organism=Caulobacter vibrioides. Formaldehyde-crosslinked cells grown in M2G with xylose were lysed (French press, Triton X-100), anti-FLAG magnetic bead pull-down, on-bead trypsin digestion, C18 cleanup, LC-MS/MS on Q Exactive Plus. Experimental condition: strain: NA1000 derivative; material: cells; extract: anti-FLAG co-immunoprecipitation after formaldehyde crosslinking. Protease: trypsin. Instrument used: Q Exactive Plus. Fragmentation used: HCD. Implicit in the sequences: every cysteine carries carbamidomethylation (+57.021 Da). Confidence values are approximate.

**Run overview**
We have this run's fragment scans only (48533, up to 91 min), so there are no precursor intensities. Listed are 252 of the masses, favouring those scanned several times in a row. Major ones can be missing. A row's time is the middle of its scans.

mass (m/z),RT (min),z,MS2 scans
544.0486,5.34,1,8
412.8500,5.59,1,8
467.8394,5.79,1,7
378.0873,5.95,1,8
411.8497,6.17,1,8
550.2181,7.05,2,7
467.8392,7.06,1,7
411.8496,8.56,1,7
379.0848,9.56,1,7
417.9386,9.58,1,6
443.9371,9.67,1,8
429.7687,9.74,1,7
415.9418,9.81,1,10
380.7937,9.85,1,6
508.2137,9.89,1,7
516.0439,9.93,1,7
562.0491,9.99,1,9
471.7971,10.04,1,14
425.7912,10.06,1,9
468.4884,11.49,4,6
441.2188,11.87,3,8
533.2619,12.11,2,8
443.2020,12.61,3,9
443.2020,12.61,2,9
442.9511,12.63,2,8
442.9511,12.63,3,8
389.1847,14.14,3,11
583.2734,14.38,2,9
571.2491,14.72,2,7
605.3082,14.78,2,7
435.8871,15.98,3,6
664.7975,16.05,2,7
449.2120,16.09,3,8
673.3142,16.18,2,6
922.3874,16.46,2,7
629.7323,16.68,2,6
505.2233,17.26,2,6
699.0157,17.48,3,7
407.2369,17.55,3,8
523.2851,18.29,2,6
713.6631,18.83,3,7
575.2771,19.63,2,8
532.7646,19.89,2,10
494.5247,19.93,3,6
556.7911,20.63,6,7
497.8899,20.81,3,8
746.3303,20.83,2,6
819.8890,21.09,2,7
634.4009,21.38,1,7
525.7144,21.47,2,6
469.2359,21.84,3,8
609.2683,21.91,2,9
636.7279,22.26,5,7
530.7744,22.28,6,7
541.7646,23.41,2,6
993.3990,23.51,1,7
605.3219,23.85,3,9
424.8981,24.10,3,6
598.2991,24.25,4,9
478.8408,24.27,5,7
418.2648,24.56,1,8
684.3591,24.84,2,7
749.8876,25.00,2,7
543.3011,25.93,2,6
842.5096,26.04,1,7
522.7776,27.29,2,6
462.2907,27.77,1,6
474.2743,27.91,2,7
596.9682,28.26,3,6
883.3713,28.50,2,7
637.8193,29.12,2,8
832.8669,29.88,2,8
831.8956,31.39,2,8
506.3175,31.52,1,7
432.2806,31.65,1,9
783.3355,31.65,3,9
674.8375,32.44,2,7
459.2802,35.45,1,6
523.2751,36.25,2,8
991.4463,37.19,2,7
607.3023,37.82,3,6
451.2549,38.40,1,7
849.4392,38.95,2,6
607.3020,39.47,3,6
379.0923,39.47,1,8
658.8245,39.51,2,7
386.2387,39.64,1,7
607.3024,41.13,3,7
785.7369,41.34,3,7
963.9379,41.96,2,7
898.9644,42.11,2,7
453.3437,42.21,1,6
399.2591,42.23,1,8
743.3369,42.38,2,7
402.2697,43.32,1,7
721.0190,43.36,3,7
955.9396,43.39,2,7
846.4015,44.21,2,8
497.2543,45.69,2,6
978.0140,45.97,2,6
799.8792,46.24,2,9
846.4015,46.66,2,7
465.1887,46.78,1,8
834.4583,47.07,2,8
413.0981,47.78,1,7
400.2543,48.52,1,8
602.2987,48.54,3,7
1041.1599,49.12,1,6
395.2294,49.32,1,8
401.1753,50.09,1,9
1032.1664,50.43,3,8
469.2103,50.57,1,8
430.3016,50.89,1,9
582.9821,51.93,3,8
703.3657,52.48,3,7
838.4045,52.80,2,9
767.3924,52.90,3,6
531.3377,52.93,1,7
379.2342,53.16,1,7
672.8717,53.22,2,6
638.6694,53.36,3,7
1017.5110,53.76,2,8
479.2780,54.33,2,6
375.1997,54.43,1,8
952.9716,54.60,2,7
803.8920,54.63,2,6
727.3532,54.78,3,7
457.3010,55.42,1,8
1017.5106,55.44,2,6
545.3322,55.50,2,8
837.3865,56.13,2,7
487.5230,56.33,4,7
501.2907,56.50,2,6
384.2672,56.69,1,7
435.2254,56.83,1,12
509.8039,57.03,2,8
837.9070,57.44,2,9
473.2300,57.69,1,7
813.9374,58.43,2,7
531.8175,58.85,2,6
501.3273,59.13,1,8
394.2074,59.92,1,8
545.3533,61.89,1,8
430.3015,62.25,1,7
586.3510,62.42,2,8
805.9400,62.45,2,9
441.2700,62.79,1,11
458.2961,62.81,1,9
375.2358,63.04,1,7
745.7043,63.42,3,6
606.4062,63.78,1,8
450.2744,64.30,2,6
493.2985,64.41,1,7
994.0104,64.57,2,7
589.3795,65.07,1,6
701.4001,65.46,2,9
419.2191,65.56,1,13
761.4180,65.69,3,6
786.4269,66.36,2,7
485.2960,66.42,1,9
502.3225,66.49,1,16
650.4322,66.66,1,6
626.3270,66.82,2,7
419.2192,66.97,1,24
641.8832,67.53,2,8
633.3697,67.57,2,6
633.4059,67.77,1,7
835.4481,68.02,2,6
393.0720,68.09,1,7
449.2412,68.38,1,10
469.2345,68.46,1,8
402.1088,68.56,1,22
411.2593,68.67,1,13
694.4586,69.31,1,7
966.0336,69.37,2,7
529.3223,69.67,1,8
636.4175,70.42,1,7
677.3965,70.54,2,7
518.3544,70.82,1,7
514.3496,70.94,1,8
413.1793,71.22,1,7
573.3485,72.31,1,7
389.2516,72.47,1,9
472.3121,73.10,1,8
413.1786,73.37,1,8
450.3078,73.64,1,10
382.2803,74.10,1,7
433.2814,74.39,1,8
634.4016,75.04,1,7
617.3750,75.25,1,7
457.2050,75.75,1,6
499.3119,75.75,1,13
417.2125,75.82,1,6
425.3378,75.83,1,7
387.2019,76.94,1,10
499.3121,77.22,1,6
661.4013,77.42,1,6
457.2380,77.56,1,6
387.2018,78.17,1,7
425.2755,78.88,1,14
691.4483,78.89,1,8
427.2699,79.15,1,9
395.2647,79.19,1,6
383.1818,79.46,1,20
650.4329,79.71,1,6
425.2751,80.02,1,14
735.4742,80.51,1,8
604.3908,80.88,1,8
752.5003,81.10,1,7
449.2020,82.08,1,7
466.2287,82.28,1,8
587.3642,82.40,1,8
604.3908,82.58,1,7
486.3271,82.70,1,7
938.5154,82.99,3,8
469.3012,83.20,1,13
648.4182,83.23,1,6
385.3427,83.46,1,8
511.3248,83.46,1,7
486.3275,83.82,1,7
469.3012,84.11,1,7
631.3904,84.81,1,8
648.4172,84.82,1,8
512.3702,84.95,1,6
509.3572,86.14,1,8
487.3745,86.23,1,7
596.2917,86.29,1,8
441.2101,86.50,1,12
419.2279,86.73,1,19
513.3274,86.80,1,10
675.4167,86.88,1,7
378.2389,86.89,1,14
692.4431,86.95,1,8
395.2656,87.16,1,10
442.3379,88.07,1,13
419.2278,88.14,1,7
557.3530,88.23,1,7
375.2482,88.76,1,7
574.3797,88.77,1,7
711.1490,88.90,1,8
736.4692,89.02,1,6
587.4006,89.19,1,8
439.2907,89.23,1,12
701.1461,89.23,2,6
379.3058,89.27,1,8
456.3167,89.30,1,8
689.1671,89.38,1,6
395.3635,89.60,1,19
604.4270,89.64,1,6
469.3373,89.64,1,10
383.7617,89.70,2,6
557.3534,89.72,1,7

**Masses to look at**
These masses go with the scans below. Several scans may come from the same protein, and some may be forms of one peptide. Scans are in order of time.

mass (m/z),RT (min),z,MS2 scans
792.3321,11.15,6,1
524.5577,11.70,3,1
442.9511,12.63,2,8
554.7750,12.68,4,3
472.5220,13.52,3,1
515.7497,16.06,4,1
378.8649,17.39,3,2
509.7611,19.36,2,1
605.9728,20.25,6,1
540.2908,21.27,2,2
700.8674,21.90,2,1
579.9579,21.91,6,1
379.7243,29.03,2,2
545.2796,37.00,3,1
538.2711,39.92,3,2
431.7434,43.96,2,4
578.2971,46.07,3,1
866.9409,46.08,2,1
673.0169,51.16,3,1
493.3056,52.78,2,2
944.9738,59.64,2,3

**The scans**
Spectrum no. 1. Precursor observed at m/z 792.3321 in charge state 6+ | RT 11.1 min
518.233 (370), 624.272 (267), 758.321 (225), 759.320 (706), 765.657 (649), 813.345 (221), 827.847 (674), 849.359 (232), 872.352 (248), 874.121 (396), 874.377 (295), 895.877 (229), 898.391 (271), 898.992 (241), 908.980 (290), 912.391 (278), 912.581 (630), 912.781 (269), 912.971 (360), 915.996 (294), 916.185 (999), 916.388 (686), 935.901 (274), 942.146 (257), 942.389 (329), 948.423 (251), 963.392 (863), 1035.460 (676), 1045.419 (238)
Suggested sequence: unidentified

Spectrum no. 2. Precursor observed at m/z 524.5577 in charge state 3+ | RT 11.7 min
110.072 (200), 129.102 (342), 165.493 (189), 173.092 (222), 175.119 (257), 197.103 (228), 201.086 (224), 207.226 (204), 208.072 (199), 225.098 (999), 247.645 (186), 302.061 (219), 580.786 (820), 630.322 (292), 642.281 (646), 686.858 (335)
Suggested sequence: SHYDM[Oxidation]SPEDYRR (0.90)
Protein: ROS/MUCR transcriptional regulator (CCNA_01418, A0A0H3C7B0)
Interpreted peaks: imm H (110.072), y1 (175.119), a2 (197.103), b2 (225.098), y3 2+ (247.645)

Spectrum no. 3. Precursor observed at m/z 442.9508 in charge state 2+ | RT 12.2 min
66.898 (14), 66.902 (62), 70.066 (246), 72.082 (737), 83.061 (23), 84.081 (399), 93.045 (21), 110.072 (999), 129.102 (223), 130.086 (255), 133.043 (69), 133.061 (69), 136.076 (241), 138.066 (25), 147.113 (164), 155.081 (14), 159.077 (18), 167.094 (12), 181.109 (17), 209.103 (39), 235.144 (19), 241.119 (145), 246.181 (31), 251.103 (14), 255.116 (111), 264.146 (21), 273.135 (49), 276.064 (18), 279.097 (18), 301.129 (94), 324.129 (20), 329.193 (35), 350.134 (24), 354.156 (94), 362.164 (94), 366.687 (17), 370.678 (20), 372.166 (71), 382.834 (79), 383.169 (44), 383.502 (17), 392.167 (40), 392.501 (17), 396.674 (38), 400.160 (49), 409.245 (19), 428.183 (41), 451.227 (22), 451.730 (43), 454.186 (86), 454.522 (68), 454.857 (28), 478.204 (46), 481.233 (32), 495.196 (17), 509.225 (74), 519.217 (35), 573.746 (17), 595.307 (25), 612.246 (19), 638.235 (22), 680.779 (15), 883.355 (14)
Suggested sequence: unassigned

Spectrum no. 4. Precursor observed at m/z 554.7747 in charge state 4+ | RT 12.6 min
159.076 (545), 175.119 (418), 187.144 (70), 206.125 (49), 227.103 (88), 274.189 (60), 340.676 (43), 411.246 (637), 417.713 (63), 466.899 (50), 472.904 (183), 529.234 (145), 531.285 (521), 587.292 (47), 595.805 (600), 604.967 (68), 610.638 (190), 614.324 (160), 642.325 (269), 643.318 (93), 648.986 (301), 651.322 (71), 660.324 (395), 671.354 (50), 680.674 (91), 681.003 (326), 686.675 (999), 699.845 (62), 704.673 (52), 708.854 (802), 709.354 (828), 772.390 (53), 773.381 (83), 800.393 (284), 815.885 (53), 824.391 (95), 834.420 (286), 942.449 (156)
Suggested sequence: SALDRQEPEEARPGPGDHVR (0.99)
Protein: Holdfast synthesis protein HfsA (hfsA, A0A0H3CCB5)
Interpreted peaks: b2 (159.076), y1 (175.119), y3 2+ (206.125), int EP (227.103), y2 (274.189), y6 2+ (340.676), y3 (411.246), y8 2+ (417.713), y13 3+ (472.904), int DRQE (529.234), y10 2+ (531.285), y11-NH3 2+ (587.292), y11 2+ (595.805), y16 3+ (610.638), y17 3+ (648.986), y12-H2O 2+ (651.322), y12 2+ (660.324), b6 (671.354), y18 3+ (686.675), y13-H2O 2+ (699.845), y13 2+ (708.854), y13 2+ isotope (709.354), a7 (772.390), y14 2+ (773.381), b7 (800.393), y8 (834.420)

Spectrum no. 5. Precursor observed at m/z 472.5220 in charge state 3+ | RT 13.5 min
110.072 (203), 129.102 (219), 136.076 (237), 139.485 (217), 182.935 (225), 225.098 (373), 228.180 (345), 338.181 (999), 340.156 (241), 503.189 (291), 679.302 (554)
Suggested sequence: SHYDM[Oxidation]SPEDYR (0.90)
Protein: ROS/MUCR transcriptional regulator (CCNA_01418, A0A0H3C7B0)
Interpreted peaks: imm H (110.072), imm Y (136.076), b2 (225.098), y2 (338.181), y5 2+ (340.156), b4 (503.189), y5 (679.302)

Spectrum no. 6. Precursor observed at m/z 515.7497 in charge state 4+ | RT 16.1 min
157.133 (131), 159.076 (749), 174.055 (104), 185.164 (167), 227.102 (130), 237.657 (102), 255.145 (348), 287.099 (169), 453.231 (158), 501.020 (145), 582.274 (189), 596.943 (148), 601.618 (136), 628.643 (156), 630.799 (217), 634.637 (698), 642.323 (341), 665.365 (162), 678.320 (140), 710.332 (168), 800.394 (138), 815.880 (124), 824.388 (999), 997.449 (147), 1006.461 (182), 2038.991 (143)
Against scan 4, the neutral mass is about 156.10 Da lighter. Shared peaks include that scan's b2 and b7. Shifted by that mass, divided by the ion's charge: that scan's y3 to 255.145 (y2 here), y8 to 678.320 (y7 here), y10 2+ to 453.231 (y9 2+ here), y12 2+ to 582.274 (y11 2+ here), y13 2+ to 630.799 (y12 2+ here).
Suggested sequence: SALDRQEPEEARPGPGDHV (0.90)
Protein: Holdfast synthesis protein HfsA (hfsA, A0A0H3CCB5)
Interpreted peaks: b2 (159.076), int EP (227.102), y2 (255.145), y9 2+ (453.231), y11 2+ (582.274), y16 3+ (596.943), y12 2+ (630.799), y17 3+ (634.637), y7 (678.320), b7 (800.394)

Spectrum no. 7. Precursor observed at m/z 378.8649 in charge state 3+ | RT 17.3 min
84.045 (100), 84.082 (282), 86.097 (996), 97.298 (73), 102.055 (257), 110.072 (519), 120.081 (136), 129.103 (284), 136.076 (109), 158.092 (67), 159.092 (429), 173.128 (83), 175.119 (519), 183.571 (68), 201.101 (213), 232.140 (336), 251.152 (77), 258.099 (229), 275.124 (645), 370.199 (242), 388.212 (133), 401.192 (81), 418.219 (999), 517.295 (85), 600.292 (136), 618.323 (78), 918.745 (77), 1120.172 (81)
Suggested sequence: HHIETVWGR (0.99)
Protein: Cell cycle transcriptional regulator CtrA (ctrA, B8H358)
Interpreted peaks: imm E-H2O (84.045), imm L/I (86.097), imm E (102.055), imm H (110.072), y1-NH3 (158.092), imm W (159.092), y1 (175.119), y3-NH3 2+ (201.101), y2 (232.140), int HI (251.152), b2 (275.124), b3-H2O (370.199), b3 (388.212), y3-NH3 (401.192), y3 (418.219), y4 (517.295), b5-H2O (600.292)

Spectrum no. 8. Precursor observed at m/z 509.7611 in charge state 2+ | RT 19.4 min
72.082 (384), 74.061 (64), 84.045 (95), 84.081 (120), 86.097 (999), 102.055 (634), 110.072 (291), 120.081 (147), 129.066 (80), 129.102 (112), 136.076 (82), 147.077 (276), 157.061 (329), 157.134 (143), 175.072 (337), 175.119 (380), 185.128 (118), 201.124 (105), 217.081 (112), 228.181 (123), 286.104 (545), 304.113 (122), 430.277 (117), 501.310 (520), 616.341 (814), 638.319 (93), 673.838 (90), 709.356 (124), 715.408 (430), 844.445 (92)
Suggested sequence: SSEVDAAALR (0.99)
Protein: DNA translocase FtsK (ftsK, Q9A262)
Interpreted peaks: imm V (72.082), imm E-H2O (84.045), imm L/I (86.097), imm E (102.055), a2 (147.077), b2-H2O (157.061), int AL-CO (157.134), b2 (175.072), y1 (175.119), int AL (185.128), int SE (217.081), b3-H2O (286.104), b3 (304.113), y4 (430.277), y5 (501.310), y6 (616.341), y7 (715.408), y8 (844.445)

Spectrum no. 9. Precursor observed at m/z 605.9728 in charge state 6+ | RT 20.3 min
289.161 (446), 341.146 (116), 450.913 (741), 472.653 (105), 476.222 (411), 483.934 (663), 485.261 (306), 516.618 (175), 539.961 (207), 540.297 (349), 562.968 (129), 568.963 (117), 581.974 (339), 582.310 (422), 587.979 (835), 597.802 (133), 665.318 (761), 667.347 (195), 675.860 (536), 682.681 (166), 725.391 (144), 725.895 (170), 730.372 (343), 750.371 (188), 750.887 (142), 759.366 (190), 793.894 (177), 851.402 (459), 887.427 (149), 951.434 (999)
Suggested sequence: RFHRPLRGSGADVPASGPADSGLGLAHPGHAGAGDGGR (0.90)
Protein: Holdfast synthesis protein HfsA (hfsA, A0A0H3CCB5)
Interpreted peaks: y3 (289.161), int GPAD (341.146), b12 3+ (450.913), y11 2+ (476.222), b13 3+ (483.934), b15 3+ (539.961), b15 3+ isotope (540.297), b16 3+ (568.963), b17 3+ (587.979), y15 2+ (665.318), b12-NH3 2+ (667.347), b12 2+ (675.860), b13 2+ (725.391), b13 2+ isotope (725.895), b22 3+ (730.372), y17 2+ (750.371), y18 2+ (793.894), y19 2+ (851.402), y11 (951.434)

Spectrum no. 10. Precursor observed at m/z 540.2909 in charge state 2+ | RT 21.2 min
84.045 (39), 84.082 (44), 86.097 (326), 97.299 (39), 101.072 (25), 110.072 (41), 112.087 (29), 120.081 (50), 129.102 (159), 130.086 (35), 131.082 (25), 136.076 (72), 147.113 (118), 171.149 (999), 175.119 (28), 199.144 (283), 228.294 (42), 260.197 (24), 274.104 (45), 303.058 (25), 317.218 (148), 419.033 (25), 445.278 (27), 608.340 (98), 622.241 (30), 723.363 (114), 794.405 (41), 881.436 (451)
Suggested sequence: VVSADYQGLK (0.99)
Protein: aminomethyltransferase (gcvT, A0A0H3CD57)
Interpreted peaks: imm Q-NH3 (84.045), imm K-NH3 (84.082), imm L/I (86.097), imm Q (101.072), y1-H2O (129.102), y1-NH3 (130.086), imm Y (136.076), y1 (147.113), a2 (171.149), b2 (199.144), y2 (260.197), int SAD (274.104), y3 (317.218), y4 (445.278), y5 (608.340), y6 (723.363), y7 (794.405), y8 (881.436)

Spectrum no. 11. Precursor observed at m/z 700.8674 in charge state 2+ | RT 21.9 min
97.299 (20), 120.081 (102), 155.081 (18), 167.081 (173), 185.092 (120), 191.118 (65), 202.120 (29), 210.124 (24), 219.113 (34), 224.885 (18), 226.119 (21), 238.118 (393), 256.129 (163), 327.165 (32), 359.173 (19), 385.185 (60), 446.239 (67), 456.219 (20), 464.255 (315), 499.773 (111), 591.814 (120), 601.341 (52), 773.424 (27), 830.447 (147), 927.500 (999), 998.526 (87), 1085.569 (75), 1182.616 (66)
Suggested sequence: FAPSAPGATGAAVQR (0.99)
Protein: Holdfast synthesis protein HfsA (hfsA, A0A0H3CCB5)
Interpreted peaks: imm F (120.081), int PG (155.081), int PS-H2O (167.081), int PS (185.092), a2 (191.118), b2 (219.113), int APG (226.119), int APS-H2O (238.118), int APS (256.129), int APSA (327.165), b4-H2O (385.185), b5-H2O (456.219), y10 2+ (464.255), y11 2+ (499.773), y13 2+ (591.814), y6 (601.341), y8 (773.424), y9 (830.447), y10 (927.500), y11 (998.526), y12 (1085.569), y13 (1182.616)

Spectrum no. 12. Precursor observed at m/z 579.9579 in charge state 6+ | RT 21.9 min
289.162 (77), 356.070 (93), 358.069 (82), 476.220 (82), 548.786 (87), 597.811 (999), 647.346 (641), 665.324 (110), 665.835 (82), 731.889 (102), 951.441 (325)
Compared with scan 9, the neutral mass is about 156.09 Da lighter. The peaks in common include that scan's y3, y11, y11 2+ and y15 2+. Shifted by that mass, divided by the ion's charge: that scan's b12 2+ to 597.811 (b11 2+ here), b13 2+ to 647.346 (b12 2+ here).
Suggested sequence: FHRPLRGSGADVPASGPADSGLGLAHPGHAGAGDGGR (0.60)
Protein: Holdfast synthesis protein HfsA (hfsA, A0A0H3CCB5), if the peptide is right
Interpreted peaks: y3 (289.162), y11 2+ (476.220), b11 2+ (597.811), b12 2+ (647.346), y15 2+ (665.324), y11 (951.441)

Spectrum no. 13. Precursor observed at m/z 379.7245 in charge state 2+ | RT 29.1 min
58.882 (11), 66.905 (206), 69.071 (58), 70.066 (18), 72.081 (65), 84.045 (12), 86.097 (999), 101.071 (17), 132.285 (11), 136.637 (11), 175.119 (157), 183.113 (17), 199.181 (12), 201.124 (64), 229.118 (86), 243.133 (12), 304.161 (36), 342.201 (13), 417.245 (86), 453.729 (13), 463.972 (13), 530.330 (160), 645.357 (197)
Suggested sequence: LDALKGAA (0.35)
Protein: Imidazole glycerol phosphate synthase subunit HisF (hisF, B8GW15), if the peptide is right
Interpreted peaks: imm L/I (86.097), a2 (201.124), b2 (229.118), y6 (530.330), y7 (645.357)

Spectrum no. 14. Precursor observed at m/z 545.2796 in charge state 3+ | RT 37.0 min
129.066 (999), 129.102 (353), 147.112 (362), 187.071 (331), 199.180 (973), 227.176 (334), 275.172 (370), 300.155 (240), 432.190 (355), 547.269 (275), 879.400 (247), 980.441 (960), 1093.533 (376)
Suggested sequence: GAGEILLTSMDRDGAK (0.90)
Protein: Imidazole glycerol phosphate synthase subunit HisF (hisF, B8GW15)
Interpreted peaks: b2 (129.066), y1-H2O (129.102), y1 (147.112), int GE (187.071), int IL-CO (199.180), int IL (227.176), y3 (275.172), int GEI (300.155), y10 2+ (547.269), y8 (879.400), y9 (980.441), y10 (1093.533)

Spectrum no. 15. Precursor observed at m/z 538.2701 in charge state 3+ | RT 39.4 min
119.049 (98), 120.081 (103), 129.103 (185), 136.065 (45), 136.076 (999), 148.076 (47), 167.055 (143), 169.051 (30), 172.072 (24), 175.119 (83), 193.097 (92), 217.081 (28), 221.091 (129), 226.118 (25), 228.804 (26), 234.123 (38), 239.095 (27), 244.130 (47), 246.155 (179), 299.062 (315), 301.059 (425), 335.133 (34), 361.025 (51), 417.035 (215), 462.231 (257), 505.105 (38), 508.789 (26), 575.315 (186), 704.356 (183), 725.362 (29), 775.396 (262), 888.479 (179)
Suggested sequence: YGNFDKLAELSEAR (0.99)
Protein: Zinc metalloprotease (CCNA_03619, A0A0H3CCN8)
Interpreted peaks: imm F (120.081), imm Y (136.076), int GN (172.072), y1 (175.119), a2 (193.097), int SE (217.081), b2 (221.091), int DK (244.130), y2 (246.155), b3 (335.133), y4 (462.231), y9 2+ (508.789), y5 (575.315), y6 (704.356), y13 2+ (725.362), y7 (775.396), y8 (888.479)

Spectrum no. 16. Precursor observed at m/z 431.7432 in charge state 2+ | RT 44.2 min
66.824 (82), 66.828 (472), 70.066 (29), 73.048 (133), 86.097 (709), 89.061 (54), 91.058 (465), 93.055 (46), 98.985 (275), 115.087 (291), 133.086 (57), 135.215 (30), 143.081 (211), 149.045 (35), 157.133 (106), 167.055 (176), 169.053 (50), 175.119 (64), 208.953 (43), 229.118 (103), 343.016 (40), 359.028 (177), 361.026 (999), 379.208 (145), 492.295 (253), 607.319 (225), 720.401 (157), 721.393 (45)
Suggested sequence: not identified

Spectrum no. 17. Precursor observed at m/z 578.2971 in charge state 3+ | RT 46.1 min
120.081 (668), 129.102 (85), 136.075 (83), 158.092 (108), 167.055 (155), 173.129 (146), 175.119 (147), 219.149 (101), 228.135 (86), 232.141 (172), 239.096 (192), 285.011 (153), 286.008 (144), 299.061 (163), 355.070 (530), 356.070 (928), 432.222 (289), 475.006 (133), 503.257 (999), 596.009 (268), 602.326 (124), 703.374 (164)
Suggested sequence: AGVESGLSSIETVAAEGR (0.90)
Protein: LptE superfamily protein (CCNA_03866, A0A0H3CG81)
Interpreted peaks: y1-NH3 (158.092), y1 (175.119), b3 (228.135), y2 (232.141), y4 (432.222), y5 (503.257), y6 (602.326), y7 (703.374)

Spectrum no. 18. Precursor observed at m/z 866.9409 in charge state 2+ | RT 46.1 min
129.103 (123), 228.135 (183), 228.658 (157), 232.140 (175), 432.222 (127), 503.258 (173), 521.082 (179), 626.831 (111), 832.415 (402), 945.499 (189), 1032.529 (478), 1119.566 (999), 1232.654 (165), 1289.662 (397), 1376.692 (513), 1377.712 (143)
The same neutral mass as scan 17, at another charge and at about the same time. Shared peaks include scan 17's b3, y2, y4 and y5.
Suggested sequence: AGVESGLSSIETVAAEGR (0.99)
Protein: LptE superfamily protein (CCNA_03866, A0A0H3CG81)
Interpreted peaks: b3 (228.135), y2 (232.140), y4 (432.222), y5 (503.258), y8 (832.415), y9 (945.499), y10 (1032.529), y11 (1119.566), y12 (1232.654), y13 (1289.662), y14 (1376.692)

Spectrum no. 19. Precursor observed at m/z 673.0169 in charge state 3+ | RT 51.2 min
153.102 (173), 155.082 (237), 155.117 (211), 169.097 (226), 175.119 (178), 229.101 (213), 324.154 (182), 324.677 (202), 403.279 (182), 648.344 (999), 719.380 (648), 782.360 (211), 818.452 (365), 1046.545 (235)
Suggested sequence: KWGLPPEYPMVAPAYAAR (0.90)
Protein: ROS/MUCR transcriptional regulator (CCNA_01418, A0A0H3C7B0)
Interpreted peaks: int AP (169.097), y1 (175.119), int PM (229.101), int PPE (324.154), y6 2+ (324.677), y6 (648.344), y7 (719.380), y8 (818.452), y10 (1046.545)

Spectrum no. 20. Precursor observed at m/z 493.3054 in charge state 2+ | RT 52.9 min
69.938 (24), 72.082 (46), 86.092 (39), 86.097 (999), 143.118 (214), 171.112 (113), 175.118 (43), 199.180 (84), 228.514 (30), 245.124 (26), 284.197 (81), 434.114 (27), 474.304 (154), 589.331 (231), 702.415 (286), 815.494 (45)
Suggested sequence: GLILDVISR (0.99)
Protein: Imidazole glycerol phosphate synthase subunit HisF (hisF, B8GW15)
Interpreted peaks: imm V (72.082), imm L/I (86.097), a2 (143.118), b2 (171.112), y1 (175.118), y2-NH3 (245.124), b3 (284.197), y4 (474.304), y5 (589.331), y6 (702.415), y7 (815.494)

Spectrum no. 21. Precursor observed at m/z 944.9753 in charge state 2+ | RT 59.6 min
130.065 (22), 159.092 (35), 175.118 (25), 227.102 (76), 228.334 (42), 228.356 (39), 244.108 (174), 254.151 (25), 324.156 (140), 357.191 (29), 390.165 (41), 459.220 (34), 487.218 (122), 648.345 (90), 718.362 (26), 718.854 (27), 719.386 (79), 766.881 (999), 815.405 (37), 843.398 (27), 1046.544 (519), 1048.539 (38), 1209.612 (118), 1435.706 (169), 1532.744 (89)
Relative to scan 19, the neutral mass is about 128.09 Da lighter. Shared peaks include scan 19's y1, y6, y7 and y10.
Suggested sequence: WGLPPEYPMVAPAYAAR (0.99)
Protein: ROS/MUCR transcriptional regulator (CCNA_01418, A0A0H3C7B0)
Interpreted peaks: imm W (159.092), y1 (175.118), int PE (227.102), b2 (244.108), int PPE (324.156), b3 (357.191), int PEY (390.165), int PPEY (487.218), y6 (648.345), y13 2+ (718.362), y7 (719.386), y14 2+ (766.881), a7 (815.405), b7 (843.398), y10 (1046.544), y11 (1209.612), y13 (1435.706), y14 (1532.744)

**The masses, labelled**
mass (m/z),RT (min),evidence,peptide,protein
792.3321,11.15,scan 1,not assigned,-
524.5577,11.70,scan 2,SHYDM[Oxidation]SPEDYRR,ROS/MUCR transcriptional regulator (A0A0H3C7B0)
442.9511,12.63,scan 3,not assigned,-
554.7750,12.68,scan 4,SALDRQEPEEARPGPGDHVR,hfsA
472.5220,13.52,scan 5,SHYDM[Oxidation]SPEDYR,ROS/MUCR transcriptional regulator (A0A0H3C7B0)
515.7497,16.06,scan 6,SALDRQEPEEARPGPGDHV,hfsA
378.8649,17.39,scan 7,HHIETVWGR,ctrA
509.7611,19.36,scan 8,SSEVDAAALR,ftsK
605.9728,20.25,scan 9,RFHRPLRGSGADVPASGPADSGLGLAHPGHAGAGDGGR,hfsA
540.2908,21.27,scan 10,VVSADYQGLK,gcvT
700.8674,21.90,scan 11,FAPSAPGATGAAVQR,hfsA
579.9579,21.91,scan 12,FHRPLRGSGADVPASGPADSGLGLAHPGHAGAGDGGR (uncertain),"hfsA, if the peptide is right"
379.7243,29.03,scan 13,LDALKGAA (only a guess),"hisF, if the peptide is right"
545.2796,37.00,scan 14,GAGEILLTSMDRDGAK,hisF
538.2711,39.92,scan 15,YGNFDKLAELSEAR,Zinc metalloprotease (A0A0H3CCN8)
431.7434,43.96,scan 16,not assigned,-
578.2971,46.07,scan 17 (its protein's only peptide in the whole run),AGVESGLSSIETVAAEGR,LptE superfamily protein (A0A0H3CG81) (rests on one peptide)
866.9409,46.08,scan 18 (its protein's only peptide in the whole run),AGVESGLSSIETVAAEGR,LptE superfamily protein (A0A0H3CG81) (rests on one peptide)
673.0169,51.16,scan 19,KWGLPPEYPMVAPAYAAR,ROS/MUCR transcriptional regulator (A0A0H3C7B0)
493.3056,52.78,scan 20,GLILDVISR,hisF
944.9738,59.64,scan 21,WGLPPEYPMVAPAYAAR,ROS/MUCR transcriptional regulator (A0A0H3C7B0)

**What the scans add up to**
- Scans 2, 5, 19 and 21: 4 peptides of ROS/MUCR transcriptional regulator (CCNA_01418, A0A0H3C7B0). These scans cover residues 101-130 of its 148 residues.
- Scans 4, 6, 9 and 11: 4 peptides of Holdfast synthesis protein HfsA (hfsA, A0A0H3CCB5). These scans cover residues 384-398 and 442-499 of its 512 residues. Scan 12 may belong here too.
- Scans 14 and 20: 2 peptides of Imidazole glycerol phosphate synthase subunit HisF (hisF, B8GW15). These scans cover residues 60-68 and 166-181 of its 260 residues. Scan 13 may belong here too.